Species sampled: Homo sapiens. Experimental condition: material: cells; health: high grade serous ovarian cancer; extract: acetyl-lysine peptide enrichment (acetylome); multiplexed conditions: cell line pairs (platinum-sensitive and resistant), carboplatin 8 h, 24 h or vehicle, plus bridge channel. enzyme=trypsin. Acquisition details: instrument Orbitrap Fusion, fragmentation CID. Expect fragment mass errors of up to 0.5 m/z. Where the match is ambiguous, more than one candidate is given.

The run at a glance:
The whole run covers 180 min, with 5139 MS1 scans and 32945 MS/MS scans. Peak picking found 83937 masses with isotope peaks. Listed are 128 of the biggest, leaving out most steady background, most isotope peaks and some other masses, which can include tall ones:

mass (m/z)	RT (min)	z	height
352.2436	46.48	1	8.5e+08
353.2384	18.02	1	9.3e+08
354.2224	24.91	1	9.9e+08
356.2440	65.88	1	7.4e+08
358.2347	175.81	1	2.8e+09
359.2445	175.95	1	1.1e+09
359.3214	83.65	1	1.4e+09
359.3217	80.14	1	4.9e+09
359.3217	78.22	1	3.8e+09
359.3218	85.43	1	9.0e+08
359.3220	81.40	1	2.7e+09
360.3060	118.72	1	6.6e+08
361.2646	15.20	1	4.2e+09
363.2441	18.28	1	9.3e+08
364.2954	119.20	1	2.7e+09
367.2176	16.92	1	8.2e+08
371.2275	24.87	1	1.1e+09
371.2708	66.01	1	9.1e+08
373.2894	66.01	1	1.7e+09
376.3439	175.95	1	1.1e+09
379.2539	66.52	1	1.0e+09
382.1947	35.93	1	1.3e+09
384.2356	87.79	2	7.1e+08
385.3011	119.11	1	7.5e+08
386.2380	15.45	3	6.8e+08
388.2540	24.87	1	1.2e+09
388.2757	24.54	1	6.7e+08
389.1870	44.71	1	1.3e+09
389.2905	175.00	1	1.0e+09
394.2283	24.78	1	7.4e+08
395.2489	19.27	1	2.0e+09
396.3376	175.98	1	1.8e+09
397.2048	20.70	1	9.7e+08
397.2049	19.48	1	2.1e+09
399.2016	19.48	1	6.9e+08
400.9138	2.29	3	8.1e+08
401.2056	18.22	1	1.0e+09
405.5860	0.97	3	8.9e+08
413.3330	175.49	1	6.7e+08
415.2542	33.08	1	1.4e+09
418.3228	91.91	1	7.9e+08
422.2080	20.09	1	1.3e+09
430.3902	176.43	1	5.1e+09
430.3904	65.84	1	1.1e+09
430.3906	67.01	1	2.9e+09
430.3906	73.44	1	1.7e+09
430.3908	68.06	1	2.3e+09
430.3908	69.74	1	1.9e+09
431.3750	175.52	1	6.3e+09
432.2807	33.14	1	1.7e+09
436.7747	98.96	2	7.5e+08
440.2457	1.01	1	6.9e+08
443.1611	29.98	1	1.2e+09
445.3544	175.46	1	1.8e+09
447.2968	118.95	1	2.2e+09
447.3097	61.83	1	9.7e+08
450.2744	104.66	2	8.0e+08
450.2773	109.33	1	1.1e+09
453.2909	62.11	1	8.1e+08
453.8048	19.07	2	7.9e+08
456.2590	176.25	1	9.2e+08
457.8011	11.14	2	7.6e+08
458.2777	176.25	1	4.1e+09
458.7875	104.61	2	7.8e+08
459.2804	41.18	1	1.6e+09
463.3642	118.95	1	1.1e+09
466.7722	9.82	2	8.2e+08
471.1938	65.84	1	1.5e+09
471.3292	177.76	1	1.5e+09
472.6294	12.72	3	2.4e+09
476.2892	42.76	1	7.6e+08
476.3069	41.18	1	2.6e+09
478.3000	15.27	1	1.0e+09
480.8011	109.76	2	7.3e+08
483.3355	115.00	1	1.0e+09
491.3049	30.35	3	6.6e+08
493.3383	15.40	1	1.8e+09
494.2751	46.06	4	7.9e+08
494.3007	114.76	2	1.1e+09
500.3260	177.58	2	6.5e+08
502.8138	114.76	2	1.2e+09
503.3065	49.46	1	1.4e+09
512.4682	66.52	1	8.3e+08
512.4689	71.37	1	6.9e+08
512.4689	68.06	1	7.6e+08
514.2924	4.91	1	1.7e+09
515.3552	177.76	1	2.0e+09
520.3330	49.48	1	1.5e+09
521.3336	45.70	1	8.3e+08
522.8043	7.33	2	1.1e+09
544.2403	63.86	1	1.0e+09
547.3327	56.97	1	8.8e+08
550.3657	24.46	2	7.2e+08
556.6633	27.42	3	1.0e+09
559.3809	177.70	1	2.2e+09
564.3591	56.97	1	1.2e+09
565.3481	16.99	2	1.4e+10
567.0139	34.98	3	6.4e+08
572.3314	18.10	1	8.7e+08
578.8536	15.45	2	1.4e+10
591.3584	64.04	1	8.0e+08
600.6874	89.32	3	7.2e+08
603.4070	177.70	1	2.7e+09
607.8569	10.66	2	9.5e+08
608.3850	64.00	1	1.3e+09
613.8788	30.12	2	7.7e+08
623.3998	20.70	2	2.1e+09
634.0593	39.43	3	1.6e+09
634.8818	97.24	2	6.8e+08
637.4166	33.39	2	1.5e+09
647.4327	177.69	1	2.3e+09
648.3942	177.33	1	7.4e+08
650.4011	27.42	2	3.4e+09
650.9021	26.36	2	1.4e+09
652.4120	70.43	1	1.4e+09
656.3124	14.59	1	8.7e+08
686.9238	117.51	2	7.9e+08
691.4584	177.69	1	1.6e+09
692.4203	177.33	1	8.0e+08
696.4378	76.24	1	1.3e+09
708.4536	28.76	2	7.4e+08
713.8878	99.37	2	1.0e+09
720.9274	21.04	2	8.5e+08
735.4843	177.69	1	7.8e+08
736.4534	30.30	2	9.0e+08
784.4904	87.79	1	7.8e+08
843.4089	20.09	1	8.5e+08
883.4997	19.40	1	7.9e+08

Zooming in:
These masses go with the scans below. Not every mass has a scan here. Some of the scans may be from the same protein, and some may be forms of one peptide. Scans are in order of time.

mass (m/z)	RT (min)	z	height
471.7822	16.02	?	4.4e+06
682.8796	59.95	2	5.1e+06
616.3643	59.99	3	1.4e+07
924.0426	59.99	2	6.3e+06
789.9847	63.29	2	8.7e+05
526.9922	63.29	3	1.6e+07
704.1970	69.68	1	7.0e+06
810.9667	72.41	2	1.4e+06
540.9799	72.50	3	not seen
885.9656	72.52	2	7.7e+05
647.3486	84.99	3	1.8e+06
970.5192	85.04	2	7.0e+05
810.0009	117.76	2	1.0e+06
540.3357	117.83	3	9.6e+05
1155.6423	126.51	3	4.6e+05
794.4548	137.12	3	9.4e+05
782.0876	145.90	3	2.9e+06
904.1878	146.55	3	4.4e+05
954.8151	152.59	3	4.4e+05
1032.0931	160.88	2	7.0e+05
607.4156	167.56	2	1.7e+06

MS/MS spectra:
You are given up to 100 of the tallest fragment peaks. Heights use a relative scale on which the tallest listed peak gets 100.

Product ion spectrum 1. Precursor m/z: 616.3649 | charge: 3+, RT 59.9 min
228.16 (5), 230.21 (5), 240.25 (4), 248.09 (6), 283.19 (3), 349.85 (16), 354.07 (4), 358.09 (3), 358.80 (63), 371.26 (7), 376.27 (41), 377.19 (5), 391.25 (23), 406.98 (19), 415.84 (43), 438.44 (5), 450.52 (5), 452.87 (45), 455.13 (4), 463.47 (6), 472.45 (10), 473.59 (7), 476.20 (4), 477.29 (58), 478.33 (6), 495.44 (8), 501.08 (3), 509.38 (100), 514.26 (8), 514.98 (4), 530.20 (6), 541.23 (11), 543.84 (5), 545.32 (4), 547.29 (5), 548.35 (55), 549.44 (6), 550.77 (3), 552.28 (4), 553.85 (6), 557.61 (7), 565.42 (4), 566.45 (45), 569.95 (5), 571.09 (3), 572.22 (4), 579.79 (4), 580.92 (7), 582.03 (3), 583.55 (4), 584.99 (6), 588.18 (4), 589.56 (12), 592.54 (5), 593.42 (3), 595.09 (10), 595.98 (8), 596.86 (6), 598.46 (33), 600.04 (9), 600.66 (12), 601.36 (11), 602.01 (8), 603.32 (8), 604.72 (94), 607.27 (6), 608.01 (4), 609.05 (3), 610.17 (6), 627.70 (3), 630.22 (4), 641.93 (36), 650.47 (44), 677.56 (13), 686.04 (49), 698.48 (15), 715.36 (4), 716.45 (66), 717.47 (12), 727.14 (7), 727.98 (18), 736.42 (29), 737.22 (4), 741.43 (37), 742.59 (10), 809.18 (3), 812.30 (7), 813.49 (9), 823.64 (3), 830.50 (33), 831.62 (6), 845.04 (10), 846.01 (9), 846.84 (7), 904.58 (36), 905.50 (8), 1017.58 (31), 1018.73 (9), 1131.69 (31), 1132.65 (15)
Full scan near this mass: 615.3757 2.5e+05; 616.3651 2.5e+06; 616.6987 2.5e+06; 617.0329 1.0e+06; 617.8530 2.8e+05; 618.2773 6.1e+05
Peak annotations: b7²⁺ at 509.38, y5 at 716.45, y5²⁺ at 358.80, y2 at 477.29, y3 at 548.35, b11²⁺ at 686.04, b8²⁺ at 566.45, b6²⁺ at 452.87, b10²⁺ at 650.47, y6²⁺ at 415.84, y1 at 376.27, b5 at 741.43, b6 at 904.58, y6 at 830.50, b8 at 1131.69, b7 at 1017.58, b12²⁺ or y12-H2O²⁺ at 736.42, y6-H2O²⁺ at 406.98, b8 iso1 at 1132.65, y5-H2O at 698.48, y5 iso1 at 717.47, y4-H2O at 601.36, b5 iso1 at 742.59, y7²⁺ at 472.45, y6-NH3 at 813.49, b7 iso1 at 1018.73, b6 iso1 at 905.50, b3 at 514.26, y2 iso1 at 478.33, y3 iso1 at 549.44, y6 iso1 at 831.62, y8²⁺ at 553.85, y1 iso1 at 377.19
Assignment: (+229.16)-QGVGK(+42.01)YINPAATK(+229.16)
How sure: almost certain, 99%
Other contenders: nothing close

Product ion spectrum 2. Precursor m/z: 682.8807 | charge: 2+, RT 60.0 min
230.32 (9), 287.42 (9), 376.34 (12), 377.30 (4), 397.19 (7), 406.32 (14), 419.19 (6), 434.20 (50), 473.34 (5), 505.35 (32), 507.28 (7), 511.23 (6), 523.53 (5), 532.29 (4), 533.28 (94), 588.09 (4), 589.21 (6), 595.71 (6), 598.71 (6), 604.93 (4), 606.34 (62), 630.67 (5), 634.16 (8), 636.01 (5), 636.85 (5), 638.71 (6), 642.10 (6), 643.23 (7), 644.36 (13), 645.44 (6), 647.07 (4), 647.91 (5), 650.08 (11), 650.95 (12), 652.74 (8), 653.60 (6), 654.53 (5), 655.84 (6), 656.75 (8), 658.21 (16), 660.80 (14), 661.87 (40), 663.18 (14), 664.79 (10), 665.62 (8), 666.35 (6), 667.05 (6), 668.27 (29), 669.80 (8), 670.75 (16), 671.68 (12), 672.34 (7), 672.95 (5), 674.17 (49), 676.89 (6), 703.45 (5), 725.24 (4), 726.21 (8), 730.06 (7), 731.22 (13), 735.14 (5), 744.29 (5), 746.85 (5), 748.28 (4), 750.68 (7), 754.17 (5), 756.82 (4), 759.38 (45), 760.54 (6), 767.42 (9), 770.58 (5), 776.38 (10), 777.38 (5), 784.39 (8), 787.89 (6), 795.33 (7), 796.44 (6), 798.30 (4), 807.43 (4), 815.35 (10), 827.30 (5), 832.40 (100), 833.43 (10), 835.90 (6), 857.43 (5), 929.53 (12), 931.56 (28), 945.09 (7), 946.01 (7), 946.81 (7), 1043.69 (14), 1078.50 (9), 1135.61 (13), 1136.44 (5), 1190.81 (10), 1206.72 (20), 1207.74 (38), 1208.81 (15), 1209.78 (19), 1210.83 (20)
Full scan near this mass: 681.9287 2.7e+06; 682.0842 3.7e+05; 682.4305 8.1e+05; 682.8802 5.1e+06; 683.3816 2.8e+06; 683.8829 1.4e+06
Peak annotations: y6 at 832.40, b3 at 533.28, y4 at 606.34, b2 at 434.20, parent-H2O²⁺ at 674.17, b5 at 759.38, a3 at 505.35, y7 at 931.56, b7 at 1043.69, a2 at 406.32, b6 at 929.53, y6 iso1 at 833.43, y6-NH3 at 815.35, y8 at 1078.50, b5 iso1 at 760.54, y3-NH3 at 419.19
Assignment: (+229.16)-GFVPEK(+42.01)NFR
How sure: almost certain, 99%
Other contenders: nothing close

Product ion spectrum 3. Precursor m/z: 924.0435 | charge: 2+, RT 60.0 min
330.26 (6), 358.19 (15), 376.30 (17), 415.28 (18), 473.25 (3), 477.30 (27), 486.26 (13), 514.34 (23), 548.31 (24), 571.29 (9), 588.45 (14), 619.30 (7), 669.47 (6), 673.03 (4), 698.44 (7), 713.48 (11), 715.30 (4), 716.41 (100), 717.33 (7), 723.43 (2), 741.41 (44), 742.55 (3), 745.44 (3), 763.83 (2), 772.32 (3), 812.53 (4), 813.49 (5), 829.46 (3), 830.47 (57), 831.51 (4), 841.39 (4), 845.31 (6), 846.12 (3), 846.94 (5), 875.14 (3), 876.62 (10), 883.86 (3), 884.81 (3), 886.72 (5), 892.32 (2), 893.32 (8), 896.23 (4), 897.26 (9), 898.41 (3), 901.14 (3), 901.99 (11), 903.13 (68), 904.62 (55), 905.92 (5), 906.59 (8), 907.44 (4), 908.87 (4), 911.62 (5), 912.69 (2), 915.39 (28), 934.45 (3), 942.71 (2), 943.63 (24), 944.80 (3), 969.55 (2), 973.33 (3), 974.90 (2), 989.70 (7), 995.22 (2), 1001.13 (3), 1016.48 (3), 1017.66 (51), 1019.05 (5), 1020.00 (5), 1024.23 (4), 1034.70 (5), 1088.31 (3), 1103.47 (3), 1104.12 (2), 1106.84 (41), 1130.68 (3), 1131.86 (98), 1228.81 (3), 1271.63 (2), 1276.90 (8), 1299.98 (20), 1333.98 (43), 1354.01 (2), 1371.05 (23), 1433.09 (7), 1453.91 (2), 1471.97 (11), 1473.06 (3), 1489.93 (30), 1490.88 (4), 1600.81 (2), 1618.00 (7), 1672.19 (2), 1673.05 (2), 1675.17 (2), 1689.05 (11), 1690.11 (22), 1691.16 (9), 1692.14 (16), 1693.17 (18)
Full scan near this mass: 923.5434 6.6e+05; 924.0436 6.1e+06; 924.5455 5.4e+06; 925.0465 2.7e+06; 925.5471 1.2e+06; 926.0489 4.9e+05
The same neutral mass as scan 1, at another charge and at about the same time. The peaks in common include that scan's b6, b7, b8, y1, y2, y3, y5 and y6.
Peak annotations: y5 at 716.41, b8 at 1131.86, y6 at 830.47, b6 at 904.62, b7 at 1017.66, b5 at 741.41, y10 at 1333.98, y8 at 1106.84, y12 at 1489.93, parent-H2O²⁺ at 915.39, y2 at 477.30, y7 at 943.63, y3 at 548.31, b3 at 514.34, b11 at 1371.05, b10 at 1299.98, b2 at 415.28, y1 at 376.30, b1 at 358.19, a3 at 486.26, b12 or y12-H2O at 1471.97, a5 at 713.48, a6 at 876.62, b4 at 571.29, y9 at 1276.90, y5-H2O at 698.44, y5 iso1 at 717.33, y4 at 619.30, a1 at 330.26, y6-NH3 at 813.49, y6 iso1 at 831.51, y12 iso1 at 1490.88, y6-H2O at 812.53, b5 iso1 at 742.55, y7 iso1 at 944.80, b9 at 1228.81, b5-H2O at 723.43, b12-H2O at 1453.91
Assignment: (+229.16)-QGVGK(+42.01)YINPAATK(+229.16)
How sure: almost certain, 99%
Other contenders: nothing close

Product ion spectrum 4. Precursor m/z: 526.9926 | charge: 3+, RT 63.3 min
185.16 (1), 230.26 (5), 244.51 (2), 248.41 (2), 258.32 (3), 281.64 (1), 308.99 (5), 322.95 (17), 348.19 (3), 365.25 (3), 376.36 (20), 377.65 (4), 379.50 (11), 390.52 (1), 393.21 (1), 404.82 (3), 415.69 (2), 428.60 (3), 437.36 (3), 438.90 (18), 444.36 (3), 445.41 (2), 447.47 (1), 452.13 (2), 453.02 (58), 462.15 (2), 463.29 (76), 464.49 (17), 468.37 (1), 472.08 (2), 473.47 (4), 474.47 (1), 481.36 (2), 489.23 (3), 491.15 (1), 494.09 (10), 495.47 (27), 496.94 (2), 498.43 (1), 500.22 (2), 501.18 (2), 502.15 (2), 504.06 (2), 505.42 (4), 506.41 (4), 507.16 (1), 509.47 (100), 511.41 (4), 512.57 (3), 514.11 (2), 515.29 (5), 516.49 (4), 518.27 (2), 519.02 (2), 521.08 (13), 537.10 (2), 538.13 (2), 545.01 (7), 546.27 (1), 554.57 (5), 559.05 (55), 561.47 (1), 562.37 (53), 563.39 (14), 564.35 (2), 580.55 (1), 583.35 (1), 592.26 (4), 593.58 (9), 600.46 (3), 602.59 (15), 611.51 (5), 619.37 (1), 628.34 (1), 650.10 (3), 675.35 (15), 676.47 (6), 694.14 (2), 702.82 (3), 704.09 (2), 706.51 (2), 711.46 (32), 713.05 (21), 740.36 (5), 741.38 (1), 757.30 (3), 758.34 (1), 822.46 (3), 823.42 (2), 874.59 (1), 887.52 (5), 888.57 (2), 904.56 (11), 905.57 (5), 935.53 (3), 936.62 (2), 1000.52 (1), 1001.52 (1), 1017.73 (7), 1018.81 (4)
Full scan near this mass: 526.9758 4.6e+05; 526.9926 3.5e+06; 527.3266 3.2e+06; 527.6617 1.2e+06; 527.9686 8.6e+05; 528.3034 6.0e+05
Peak annotations: b6²⁺ at 509.47, y2 at 463.29, b5²⁺ at 453.02, b7²⁺ at 559.05, y3 at 562.37, y1 at 376.36, b3²⁺ at 322.95, y4 at 675.35, b8²⁺ at 602.59, y3 iso1 at 563.39, parent-H2O³⁺ at 521.08, b4²⁺ at 379.50, b5 at 904.56, b8-H2O²⁺ at 593.58, b6 at 1017.73, y4 iso1 at 676.47, b5 iso1 at 905.57, b2 at 515.29, b6 iso1 at 1018.81, y5 at 822.46, y6 at 935.53, y5 iso1 at 823.42
Assignment: (+229.16)-REELFIVSK(+229.16)
How sure: almost certain, 99%
Other contenders: nothing close

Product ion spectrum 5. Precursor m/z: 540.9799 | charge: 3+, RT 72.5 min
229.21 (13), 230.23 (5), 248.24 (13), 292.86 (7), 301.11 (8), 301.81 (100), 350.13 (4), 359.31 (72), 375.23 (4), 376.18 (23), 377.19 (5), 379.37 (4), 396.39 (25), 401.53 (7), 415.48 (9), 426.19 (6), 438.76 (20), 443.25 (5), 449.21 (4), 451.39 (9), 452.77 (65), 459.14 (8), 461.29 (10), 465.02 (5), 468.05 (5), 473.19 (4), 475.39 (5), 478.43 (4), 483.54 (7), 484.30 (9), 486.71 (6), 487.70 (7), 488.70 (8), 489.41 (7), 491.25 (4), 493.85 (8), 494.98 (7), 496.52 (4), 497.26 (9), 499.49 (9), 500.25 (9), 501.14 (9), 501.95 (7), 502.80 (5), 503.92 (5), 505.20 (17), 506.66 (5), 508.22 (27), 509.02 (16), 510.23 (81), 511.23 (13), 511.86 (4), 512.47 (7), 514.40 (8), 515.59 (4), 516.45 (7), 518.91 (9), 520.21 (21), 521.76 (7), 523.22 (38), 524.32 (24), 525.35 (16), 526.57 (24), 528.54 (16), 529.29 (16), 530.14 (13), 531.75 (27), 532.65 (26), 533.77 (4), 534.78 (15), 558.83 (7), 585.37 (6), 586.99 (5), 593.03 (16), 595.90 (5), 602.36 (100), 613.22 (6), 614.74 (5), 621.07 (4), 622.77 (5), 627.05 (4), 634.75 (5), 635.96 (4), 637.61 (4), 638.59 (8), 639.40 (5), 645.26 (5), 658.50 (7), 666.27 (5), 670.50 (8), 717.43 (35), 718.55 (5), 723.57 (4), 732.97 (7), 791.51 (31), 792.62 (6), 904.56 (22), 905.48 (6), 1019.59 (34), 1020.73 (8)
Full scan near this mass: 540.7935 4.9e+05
Peak annotations: y3 at 602.36, y3²⁺ at 301.81, b6²⁺ at 510.23, y4²⁺ at 359.31, b5²⁺ at 452.77, y4 at 717.43, b6 at 1019.59, b4 at 791.51, b4²⁺ at 396.39, y1 at 376.18, b5 at 904.56, y2 at 505.20, b6 iso1 at 1020.73, y3-NH3 at 585.37, b5 iso1 at 905.48, b4 iso1 at 792.62, y1 iso1 at 377.19, y4 iso1 at 718.55, a2 at 478.43
Assignment: (+229.16)-LYDK(+42.01)IDPEK(+229.16)
How sure: almost certain, 99%
Other contenders: nothing close

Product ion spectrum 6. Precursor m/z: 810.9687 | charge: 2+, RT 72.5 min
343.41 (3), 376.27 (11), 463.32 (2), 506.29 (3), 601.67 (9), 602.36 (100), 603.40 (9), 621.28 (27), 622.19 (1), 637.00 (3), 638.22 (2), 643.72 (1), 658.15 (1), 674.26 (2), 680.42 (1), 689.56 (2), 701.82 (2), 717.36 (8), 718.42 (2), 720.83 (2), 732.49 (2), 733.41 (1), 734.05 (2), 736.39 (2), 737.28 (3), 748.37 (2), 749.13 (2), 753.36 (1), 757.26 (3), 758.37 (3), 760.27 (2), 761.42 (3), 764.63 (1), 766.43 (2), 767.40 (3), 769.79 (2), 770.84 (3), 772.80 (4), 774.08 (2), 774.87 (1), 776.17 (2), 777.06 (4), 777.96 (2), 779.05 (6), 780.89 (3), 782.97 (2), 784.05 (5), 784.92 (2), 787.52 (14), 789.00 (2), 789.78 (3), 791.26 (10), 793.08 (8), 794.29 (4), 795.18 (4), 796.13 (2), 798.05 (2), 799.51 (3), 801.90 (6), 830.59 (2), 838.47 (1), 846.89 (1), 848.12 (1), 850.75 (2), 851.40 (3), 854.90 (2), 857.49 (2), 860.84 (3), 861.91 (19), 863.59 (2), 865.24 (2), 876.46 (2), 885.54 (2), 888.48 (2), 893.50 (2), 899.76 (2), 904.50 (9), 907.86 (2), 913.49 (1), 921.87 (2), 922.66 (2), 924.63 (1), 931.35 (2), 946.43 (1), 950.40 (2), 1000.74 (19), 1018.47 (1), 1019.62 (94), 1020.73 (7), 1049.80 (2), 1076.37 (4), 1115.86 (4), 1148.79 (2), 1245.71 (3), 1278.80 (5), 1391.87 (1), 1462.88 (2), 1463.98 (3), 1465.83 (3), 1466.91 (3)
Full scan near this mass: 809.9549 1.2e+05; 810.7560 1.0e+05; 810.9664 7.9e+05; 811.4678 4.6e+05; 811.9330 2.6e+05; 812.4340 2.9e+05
Same neutral mass as scan 5, in a different charge state and at about the same time. The peaks in common include that scan's b4, b5, b6, y1, y3 and y4.
Peak annotations: y3 at 602.36, b6 at 1019.62, b3 at 621.28, y6 at 1000.74, y1 at 376.27, b4 at 791.26, b5 at 904.50, y4 at 717.36, b6 iso1 at 1020.73, y8 at 1278.80, b8 at 1245.71, b1 at 343.41, b2 at 506.29, y5 at 830.59, y4 iso1 at 718.42, b3 iso1 at 622.19
Assignment: (+229.16)-LYDK(+42.01)IDPEK(+229.16)
How sure: almost certain, 99%
Other contenders: nothing close

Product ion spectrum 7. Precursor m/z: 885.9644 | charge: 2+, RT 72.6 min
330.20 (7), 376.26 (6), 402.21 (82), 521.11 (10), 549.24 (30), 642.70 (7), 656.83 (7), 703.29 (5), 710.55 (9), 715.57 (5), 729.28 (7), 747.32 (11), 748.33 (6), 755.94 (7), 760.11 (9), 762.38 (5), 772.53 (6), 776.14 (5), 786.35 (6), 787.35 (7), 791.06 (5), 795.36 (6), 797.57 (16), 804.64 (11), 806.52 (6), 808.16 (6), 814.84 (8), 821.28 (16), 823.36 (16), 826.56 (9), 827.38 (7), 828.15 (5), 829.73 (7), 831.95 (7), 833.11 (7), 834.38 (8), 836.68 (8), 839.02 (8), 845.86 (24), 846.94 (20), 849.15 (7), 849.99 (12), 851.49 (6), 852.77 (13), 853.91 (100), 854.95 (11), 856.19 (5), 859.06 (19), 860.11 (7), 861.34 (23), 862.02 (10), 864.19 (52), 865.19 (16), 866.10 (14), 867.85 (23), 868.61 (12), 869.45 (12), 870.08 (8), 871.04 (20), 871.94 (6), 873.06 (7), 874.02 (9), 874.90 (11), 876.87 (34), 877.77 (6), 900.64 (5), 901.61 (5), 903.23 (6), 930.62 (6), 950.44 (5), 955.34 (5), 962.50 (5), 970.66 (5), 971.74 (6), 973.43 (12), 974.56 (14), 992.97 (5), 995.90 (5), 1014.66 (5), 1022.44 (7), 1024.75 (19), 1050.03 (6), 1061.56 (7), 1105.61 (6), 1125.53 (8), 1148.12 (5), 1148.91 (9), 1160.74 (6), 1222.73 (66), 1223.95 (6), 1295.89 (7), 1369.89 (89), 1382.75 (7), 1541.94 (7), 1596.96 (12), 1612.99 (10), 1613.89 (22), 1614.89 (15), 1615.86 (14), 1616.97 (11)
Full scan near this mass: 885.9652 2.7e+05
Peak annotations: y12 at 1369.89, b2 at 402.21, y11 at 1222.73, parent-H2O²⁺ at 876.87, b3 at 549.24, y9 at 1024.75, y7 at 797.57, b7 at 974.56, b13 at 1596.96, b6 at 804.64, b5 at 747.32, y6 at 710.55, y10 at 1125.53, b8 at 1061.56, b10 at 1295.89, b11 at 1382.75, b5 iso1 at 748.33, b6-H2O at 786.35
Assignment: (+229.16)-GDFPTGK(+42.01)SSFSITR
How sure: almost certain, 99%
Other contenders: nothing close

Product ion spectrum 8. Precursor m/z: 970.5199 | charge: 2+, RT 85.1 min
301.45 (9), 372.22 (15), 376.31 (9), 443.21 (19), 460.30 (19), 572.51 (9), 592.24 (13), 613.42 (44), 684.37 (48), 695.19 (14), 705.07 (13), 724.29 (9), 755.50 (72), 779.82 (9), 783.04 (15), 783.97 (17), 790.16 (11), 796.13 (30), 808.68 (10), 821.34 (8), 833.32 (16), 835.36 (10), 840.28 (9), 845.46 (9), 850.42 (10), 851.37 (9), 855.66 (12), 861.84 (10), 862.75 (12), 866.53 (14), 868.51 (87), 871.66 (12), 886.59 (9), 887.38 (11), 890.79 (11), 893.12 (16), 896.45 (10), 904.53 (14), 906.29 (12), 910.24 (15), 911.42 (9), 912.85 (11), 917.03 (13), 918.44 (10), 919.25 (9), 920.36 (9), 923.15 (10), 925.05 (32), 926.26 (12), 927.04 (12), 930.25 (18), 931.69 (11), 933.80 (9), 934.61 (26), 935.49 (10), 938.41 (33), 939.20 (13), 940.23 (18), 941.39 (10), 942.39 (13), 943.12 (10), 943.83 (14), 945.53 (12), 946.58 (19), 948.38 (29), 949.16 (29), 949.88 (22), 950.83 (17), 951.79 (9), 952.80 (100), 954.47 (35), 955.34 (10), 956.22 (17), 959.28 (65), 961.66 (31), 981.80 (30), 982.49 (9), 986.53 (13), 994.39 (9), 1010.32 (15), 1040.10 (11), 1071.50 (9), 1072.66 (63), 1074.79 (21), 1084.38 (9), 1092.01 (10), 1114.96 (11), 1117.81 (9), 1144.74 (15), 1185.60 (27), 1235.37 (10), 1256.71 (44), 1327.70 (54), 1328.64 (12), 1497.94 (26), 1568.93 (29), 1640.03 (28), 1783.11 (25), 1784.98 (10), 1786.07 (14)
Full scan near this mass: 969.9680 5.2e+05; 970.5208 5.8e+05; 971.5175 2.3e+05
Peak annotations: b7 at 868.51, b6 at 755.50, y7 at 959.28, y8 at 1072.66, y11 at 1327.70, b5 at 684.37, b4 at 613.42, y10 at 1256.71, parent-H2O²⁺ at 961.66, y6 at 796.13, b8 at 981.80, y13 at 1568.93, y14 at 1640.03, y9 at 1185.60, y12 at 1497.94, b3 at 443.21, b9 at 1144.74, b2 at 372.22, y5 at 695.19, y7-NH3 at 942.39, y11 iso1 at 1328.64
Assignment: (+229.16)-AAAK(+42.01)AALIYTC(+57.02)TVC(+57.02)R
How sure: almost certain, 99%
Other contenders: nothing close

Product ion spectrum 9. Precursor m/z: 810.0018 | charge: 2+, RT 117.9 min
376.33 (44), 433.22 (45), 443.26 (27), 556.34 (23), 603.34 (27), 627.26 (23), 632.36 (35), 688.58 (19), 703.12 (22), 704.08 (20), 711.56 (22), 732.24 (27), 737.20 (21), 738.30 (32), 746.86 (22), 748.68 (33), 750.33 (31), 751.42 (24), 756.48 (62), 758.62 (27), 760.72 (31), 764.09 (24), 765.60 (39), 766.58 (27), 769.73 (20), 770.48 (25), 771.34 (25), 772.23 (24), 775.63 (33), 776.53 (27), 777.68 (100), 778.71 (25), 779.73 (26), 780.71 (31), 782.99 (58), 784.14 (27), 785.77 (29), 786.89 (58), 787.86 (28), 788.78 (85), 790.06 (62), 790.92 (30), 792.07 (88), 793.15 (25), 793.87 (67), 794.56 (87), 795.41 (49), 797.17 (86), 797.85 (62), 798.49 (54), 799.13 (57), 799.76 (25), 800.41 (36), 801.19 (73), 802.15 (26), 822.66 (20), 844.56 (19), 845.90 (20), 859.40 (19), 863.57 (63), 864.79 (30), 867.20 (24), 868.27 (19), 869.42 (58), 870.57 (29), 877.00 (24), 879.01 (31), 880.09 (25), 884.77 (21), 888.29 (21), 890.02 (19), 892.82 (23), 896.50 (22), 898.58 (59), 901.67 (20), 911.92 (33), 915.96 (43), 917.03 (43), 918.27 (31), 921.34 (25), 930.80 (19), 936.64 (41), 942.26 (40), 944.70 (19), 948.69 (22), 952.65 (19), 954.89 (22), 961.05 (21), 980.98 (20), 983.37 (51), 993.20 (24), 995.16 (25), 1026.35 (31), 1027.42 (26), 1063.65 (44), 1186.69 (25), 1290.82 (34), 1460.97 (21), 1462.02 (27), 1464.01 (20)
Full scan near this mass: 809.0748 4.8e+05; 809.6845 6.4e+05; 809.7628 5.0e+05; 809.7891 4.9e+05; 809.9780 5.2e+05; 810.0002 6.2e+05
Peak annotations: parent-H2O²⁺ at 801.19, y5 at 863.57, b5 at 756.48, b6 at 869.42, y2 at 433.22, y1 at 376.33, y7 at 1063.65, y9 at 1290.82, b6 iso1 at 870.57, y3 at 603.34, b2 at 443.26, b8 at 1186.69, b3 at 556.34
Assignment: (+229.16)-VNLAELFK(+42.01)GK(+229.16)
How sure: highly likely, 90%
Other contenders: nothing close

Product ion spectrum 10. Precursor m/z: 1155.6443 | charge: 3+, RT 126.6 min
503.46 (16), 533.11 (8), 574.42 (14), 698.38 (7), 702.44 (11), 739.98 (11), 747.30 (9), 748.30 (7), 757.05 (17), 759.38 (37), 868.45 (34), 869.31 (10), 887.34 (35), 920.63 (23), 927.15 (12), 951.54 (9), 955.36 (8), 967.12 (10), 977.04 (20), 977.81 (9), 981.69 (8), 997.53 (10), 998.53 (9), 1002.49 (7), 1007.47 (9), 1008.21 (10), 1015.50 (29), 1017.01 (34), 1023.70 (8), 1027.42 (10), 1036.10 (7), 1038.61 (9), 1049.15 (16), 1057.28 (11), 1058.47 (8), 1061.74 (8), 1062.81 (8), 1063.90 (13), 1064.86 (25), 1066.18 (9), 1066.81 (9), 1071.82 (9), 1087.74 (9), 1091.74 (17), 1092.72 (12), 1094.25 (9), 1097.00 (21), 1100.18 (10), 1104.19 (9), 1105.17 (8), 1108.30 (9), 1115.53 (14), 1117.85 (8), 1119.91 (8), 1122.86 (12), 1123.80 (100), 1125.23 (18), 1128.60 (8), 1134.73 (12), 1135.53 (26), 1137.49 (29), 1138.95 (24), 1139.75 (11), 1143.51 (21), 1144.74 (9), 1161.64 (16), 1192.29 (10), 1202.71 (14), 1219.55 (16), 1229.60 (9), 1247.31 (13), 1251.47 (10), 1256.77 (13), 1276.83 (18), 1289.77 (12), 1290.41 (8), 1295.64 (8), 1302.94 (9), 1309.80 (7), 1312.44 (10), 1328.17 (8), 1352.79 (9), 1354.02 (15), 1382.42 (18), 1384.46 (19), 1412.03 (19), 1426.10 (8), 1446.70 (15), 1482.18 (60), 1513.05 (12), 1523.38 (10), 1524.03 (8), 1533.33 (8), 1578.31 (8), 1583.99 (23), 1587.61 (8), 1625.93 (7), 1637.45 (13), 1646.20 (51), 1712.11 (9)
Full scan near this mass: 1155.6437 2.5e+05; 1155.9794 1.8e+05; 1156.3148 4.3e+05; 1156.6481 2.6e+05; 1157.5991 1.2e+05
Peak annotations: b25²⁺ at 1482.18, b28²⁺ at 1646.20, y7 at 759.38, y8 at 887.34, b6 at 868.45, y9 at 1015.50, b15²⁺ at 920.63, b13 at 1583.99, y10 at 1143.51, y17²⁺ or b16²⁺ at 977.04, y24²⁺ or y12 at 1384.46, b23²⁺ at 1382.42, b12²⁺ or y13²⁺ at 757.05, b19²⁺ at 1161.64, y4 at 503.46, b22²⁺ at 1354.02, y5 at 574.42, y11 at 1256.77, b12 or y13 at 1513.05, b21²⁺ at 1289.77, y6 at 702.44, y18²⁺ at 1027.42, y9-H2O at 997.53, b6 iso1 at 869.31, b14 at 1712.11, b8²⁺ at 533.11, b5 at 698.38, y14 at 1625.93
Assignment: (+229.16)-LIAGNK(+42.01)PVSFLTAQQLQQLQQQGQATQVR
How sure: almost certain, 99%
Other contenders: nothing close

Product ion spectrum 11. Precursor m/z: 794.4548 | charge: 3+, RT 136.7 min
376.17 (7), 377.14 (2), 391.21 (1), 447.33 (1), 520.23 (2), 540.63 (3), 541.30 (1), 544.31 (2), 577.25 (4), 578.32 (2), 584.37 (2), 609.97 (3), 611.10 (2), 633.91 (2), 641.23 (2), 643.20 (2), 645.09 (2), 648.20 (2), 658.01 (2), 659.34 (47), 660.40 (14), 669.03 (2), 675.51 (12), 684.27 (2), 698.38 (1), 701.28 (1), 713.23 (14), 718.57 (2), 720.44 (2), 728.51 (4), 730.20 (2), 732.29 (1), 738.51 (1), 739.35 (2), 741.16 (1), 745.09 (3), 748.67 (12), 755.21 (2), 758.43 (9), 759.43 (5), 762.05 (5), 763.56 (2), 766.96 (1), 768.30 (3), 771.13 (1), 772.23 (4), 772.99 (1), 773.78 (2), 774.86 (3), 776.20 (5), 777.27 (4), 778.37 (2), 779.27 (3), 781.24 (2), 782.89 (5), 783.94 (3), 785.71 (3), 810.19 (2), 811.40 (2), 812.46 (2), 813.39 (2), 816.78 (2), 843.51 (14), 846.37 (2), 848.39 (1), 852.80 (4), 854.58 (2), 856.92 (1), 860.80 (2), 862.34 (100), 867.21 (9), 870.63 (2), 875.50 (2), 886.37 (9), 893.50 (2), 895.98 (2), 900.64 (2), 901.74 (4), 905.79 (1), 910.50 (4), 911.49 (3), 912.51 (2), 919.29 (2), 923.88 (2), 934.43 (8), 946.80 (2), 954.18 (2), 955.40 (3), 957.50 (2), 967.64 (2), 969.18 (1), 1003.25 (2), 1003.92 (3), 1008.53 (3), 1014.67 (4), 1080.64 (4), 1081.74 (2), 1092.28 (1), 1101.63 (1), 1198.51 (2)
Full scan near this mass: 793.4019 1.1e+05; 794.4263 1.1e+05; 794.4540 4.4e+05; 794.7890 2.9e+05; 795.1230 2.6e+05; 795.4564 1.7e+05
Peak annotations: b15²⁺ at 862.34, y4 at 659.34, y4 iso1 at 660.40, b12²⁺ at 713.23, b11-H2O²⁺ at 675.51, b13²⁺ at 748.67, y6 or y16²⁺ at 886.37, y5 at 758.43, y1 at 376.17, y5 iso1 at 759.43, y8 at 1014.67, b8 at 1080.64, b6 at 910.50, b8 iso1 at 1081.74, b14²⁺ at 812.46, b9²⁺ at 584.37, b5 at 811.40, y7 at 957.50, y1 iso1 at 377.14
Assignment: (+229.16)-AFYSIVGLSSLGAQVPDAK(+229.16)
How sure: almost certain, 99%
Other contenders: nothing close

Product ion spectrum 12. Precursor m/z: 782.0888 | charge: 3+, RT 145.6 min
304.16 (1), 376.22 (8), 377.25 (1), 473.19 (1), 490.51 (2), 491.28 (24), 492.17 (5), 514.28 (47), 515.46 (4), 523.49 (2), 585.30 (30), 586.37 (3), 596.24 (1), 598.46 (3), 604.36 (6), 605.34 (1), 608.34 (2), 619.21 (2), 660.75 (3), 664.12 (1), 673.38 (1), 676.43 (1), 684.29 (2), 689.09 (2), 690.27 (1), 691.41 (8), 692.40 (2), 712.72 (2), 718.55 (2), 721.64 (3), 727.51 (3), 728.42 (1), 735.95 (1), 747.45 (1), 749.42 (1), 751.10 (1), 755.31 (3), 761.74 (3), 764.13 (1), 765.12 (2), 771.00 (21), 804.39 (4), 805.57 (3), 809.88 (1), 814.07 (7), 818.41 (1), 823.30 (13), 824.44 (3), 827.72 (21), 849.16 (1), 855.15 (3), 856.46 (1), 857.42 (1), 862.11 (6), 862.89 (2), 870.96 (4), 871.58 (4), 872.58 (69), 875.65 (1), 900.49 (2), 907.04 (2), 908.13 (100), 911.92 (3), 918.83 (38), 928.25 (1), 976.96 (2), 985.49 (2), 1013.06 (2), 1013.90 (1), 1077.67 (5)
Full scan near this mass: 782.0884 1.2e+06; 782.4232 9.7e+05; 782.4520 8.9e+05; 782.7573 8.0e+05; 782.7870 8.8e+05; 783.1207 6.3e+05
Peak annotations: y2 at 491.28, b13²⁺ at 827.72, b12²⁺ at 771.00, b5 at 823.30, y4 at 691.41, y1 at 376.22, y3 at 604.36, y2 iso1 at 492.17, b14²⁺ at 870.96, y5 at 804.39, b5 iso1 at 824.44, y5 iso1 at 805.57, b9²⁺ at 598.46, y4 iso1 at 692.40, y3 iso1 at 605.34, y1 iso1 at 377.25
Assignment: (+229.16)-TDITYPAGFMDVISIDK(+229.16)
How sure: highly likely, 90%
Other contenders: nothing close

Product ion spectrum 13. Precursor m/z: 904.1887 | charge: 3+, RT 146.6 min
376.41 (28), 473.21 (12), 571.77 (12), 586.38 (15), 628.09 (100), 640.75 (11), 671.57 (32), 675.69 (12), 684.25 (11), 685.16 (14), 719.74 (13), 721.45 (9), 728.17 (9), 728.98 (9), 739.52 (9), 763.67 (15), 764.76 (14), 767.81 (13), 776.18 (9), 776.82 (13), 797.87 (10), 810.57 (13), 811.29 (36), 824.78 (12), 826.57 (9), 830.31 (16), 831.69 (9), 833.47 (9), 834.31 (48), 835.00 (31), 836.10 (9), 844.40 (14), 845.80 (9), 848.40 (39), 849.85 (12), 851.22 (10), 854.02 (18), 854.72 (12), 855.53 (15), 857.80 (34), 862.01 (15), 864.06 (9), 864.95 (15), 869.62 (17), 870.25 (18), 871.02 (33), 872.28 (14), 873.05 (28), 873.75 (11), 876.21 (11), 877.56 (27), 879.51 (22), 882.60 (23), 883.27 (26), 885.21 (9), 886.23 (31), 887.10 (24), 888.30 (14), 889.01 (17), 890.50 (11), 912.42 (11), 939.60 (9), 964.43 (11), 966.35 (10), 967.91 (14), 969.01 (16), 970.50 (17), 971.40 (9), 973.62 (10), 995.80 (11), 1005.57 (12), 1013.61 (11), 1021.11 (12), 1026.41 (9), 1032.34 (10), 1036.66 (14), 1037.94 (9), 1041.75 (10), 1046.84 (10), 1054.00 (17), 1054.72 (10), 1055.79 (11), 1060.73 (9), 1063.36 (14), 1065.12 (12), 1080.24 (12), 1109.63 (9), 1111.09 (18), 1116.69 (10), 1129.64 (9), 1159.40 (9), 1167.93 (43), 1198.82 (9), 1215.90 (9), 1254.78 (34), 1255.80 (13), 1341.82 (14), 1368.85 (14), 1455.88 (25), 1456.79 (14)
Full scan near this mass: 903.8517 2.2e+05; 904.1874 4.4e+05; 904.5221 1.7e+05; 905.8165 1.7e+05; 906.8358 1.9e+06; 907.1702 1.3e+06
Peak annotations: y10²⁺ at 628.09, b20²⁺ at 1167.93, y10 at 1254.78, y11²⁺ at 671.57, y1 at 376.41, b11 at 1455.88, b14²⁺ at 854.02, y11 at 1341.82, b10 at 1368.85, b16²⁺ at 967.91, b11 iso1 at 1456.79, b10²⁺ at 685.16, y10 iso1 at 1255.80, y13²⁺ at 849.85, y17²⁺ at 1013.61, b9 at 1198.82, y8 at 1060.73
Assignment: (+229.16)-MPILGLGTWK(+42.01)SPPGQVTEAVK(+229.16) with an M+1 precursor
How sure: almost certain, 99%
Other contenders: nothing close

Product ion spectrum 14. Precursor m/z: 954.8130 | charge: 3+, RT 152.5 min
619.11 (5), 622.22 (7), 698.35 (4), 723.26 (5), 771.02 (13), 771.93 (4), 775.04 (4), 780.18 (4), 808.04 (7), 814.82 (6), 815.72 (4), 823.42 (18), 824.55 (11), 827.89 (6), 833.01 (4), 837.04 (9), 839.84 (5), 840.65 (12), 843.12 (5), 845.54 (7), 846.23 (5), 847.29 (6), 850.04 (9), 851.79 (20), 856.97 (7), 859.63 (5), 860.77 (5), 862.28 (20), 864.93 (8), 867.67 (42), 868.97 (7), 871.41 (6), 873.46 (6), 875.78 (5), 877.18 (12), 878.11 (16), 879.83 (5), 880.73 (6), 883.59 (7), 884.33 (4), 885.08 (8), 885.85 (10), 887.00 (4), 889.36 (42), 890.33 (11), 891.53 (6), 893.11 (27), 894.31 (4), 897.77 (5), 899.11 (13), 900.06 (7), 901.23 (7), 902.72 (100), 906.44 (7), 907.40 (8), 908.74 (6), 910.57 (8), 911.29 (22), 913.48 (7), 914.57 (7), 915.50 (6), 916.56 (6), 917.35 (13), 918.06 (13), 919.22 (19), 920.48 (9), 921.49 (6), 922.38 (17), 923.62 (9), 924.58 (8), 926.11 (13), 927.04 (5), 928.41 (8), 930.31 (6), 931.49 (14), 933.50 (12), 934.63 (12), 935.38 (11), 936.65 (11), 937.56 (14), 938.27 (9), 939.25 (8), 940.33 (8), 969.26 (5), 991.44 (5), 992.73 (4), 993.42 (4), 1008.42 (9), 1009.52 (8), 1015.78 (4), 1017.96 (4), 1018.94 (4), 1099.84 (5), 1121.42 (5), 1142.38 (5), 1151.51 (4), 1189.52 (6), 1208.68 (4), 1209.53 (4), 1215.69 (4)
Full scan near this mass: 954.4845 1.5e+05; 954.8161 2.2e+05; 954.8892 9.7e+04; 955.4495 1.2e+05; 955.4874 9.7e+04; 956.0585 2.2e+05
Peak annotations: b5 at 823.42, b12²⁺ at 771.02, b5 iso1 at 824.55, y8 at 1008.42, b6 at 920.48, y5 at 622.22, b6 iso1 at 921.49, y6 at 723.26
Assignment: (+229.16)-TDITYPAGFMDVISIDK(+42.01)TGENFR with an M+1 precursor
How sure: about even, 60%
Other contenders: nothing close

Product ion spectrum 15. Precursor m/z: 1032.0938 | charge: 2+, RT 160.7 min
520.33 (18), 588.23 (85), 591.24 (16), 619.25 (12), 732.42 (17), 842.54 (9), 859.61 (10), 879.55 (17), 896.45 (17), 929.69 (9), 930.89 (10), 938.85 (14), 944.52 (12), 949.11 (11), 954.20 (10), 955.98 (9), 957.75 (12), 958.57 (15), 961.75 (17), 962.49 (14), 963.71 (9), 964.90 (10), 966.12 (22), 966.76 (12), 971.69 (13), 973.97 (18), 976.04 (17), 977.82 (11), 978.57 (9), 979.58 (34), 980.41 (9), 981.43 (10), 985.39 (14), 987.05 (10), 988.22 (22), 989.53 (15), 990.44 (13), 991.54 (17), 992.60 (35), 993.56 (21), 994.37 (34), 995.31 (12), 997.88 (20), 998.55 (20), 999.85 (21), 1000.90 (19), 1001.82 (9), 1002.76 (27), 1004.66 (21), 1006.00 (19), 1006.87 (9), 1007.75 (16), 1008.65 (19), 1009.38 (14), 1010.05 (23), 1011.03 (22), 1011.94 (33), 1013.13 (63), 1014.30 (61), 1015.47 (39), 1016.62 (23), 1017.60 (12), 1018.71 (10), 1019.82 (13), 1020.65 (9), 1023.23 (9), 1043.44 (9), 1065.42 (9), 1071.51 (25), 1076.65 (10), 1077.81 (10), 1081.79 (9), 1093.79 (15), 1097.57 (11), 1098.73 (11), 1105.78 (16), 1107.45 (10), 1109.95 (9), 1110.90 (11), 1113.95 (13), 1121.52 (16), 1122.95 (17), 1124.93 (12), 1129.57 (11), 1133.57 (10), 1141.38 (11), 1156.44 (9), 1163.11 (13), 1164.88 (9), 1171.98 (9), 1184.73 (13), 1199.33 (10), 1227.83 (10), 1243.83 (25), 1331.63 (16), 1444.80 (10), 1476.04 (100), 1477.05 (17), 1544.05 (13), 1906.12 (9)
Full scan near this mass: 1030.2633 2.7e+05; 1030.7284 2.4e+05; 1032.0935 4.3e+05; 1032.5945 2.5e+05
Peak annotations: y12 at 1476.04, b3 at 588.23, y7 at 992.60, b8 at 1071.51, y7 iso1 at 993.56, y3 at 520.33, y5 at 732.42, y6 at 879.55, y12 iso1 at 1477.05, y8 at 1105.78, b10 at 1331.63, b7 at 958.57, b9 at 1184.73, y4 at 619.25, b11 at 1444.80, parent-H2O²⁺ at 1023.23
Assignment: (+229.16)-ENDPSSVLLFLVGSK(+229.16)
How sure: almost certain, 99%
Other contenders: nothing close

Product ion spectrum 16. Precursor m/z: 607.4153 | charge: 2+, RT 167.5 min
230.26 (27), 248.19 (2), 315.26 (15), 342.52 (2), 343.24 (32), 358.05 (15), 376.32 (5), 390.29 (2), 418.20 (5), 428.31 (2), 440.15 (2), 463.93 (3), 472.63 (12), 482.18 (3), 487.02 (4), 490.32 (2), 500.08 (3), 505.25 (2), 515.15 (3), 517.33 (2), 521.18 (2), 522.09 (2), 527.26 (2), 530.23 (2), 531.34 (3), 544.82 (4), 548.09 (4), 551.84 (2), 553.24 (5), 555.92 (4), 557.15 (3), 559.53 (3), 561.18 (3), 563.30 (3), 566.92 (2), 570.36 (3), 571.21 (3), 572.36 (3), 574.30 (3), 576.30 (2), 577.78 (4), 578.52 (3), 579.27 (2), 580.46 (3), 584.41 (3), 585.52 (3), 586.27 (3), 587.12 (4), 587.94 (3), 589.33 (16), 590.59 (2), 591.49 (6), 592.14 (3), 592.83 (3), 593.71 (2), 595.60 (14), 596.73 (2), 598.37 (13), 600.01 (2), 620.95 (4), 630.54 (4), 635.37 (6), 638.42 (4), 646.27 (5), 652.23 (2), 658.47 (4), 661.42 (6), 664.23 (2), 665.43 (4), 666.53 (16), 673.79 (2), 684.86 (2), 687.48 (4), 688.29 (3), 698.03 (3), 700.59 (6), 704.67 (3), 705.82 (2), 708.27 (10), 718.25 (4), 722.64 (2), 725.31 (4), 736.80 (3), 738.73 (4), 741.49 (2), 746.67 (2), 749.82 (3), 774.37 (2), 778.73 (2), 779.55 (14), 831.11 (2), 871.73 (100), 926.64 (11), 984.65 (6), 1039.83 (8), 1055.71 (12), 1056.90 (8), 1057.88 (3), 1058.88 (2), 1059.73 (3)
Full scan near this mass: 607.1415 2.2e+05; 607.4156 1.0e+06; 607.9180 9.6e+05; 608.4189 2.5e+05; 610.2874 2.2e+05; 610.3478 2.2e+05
Peak annotations: y7 at 871.73, b1 at 343.24, b4 at 666.53, a1 at 315.26, b5 at 779.55, parent-H2O²⁺ at 598.37, b6 at 926.64, y5 at 661.42, y3-NH3 at 418.20, y4-NH3 at 531.34
Assignment: (+229.16)-LPLIIFLR
How sure: almost certain, 99%
Other contenders: nothing close

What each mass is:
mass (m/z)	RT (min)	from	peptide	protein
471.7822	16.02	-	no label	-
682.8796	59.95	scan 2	(+229.16)-GFVPEK(+42.01)NFR	THRAP3
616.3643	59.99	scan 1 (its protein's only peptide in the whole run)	(+229.16)-QGVGK(+42.01)YINPAATK(+229.16)	PPIL2 (rests on one peptide)
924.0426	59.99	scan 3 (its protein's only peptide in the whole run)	(+229.16)-QGVGK(+42.01)YINPAATK(+229.16)	PPIL2 (rests on one peptide)
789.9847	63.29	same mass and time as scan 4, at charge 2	(+229.16)-REELFIVSK(+229.16)	AKR1B1
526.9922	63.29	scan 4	(+229.16)-REELFIVSK(+229.16)	AKR1B1
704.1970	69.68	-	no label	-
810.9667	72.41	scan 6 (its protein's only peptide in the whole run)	(+229.16)-LYDK(+42.01)IDPEK(+229.16)	NDUFAB1 (rests on one peptide)
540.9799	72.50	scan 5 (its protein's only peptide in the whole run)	(+229.16)-LYDK(+42.01)IDPEK(+229.16)	NDUFAB1 (rests on one peptide)
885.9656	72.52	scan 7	(+229.16)-GDFPTGK(+42.01)SSFSITR	THRAP3
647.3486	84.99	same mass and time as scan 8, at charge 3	(+229.16)-AAAK(+42.01)AALIYTC(+57.02)TVC(+57.02)R	ZNF706
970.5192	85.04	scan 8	(+229.16)-AAAK(+42.01)AALIYTC(+57.02)TVC(+57.02)R	ZNF706
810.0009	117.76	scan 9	(+229.16)-VNLAELFK(+42.01)GK(+229.16)	PRDX5
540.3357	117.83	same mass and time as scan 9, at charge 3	(+229.16)-VNLAELFK(+42.01)GK(+229.16)	PRDX5
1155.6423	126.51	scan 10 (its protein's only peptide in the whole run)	(+229.16)-LIAGNK(+42.01)PVSFLTAQQLQQLQQQGQATQVR	NFRKB (rests on one peptide)
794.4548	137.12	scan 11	(+229.16)-AFYSIVGLSSLGAQVPDAK(+229.16)	RPN2
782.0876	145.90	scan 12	(+229.16)-TDITYPAGFMDVISIDK(+229.16)	RPS4X
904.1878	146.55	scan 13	(+229.16)-MPILGLGTWK(+42.01)SPPGQVTEAVK(+229.16) with an M+1 precursor	AKR1B1
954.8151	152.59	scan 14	(+229.16)-TDITYPAGFMDVISIDK(+42.01)TGENFR with an M+1 precursor (uncertain)	RPS4X, if the peptide is right
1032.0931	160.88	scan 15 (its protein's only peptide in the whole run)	(+229.16)-ENDPSSVLLFLVGSK(+229.16)	RAB34 (rests on one peptide)
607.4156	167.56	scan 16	(+229.16)-LPLIIFLR	RPS4X

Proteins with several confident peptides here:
- Scans 2 and 7: 2 peptides of Thyroid hormone receptor-associated protein 3 (THRAP3, Q9Y2W1). These scans cover residues 514-522 and 552-565 of its 955 residues.
- Scans 4 and 13: 2 peptides of Aldo-keto reductase family 1 member B1 (AKR1B1, P15121). These scans cover residues 13-33 and 70-78 of its 316 residues.
- Scans 12 and 16: 2 peptides of Small ribosomal subunit protein eS4, X isoform (RPS4X, P62701). These scans cover residues 42-49 and 78-94 of its 263 residues. Scan 14 may belong here too.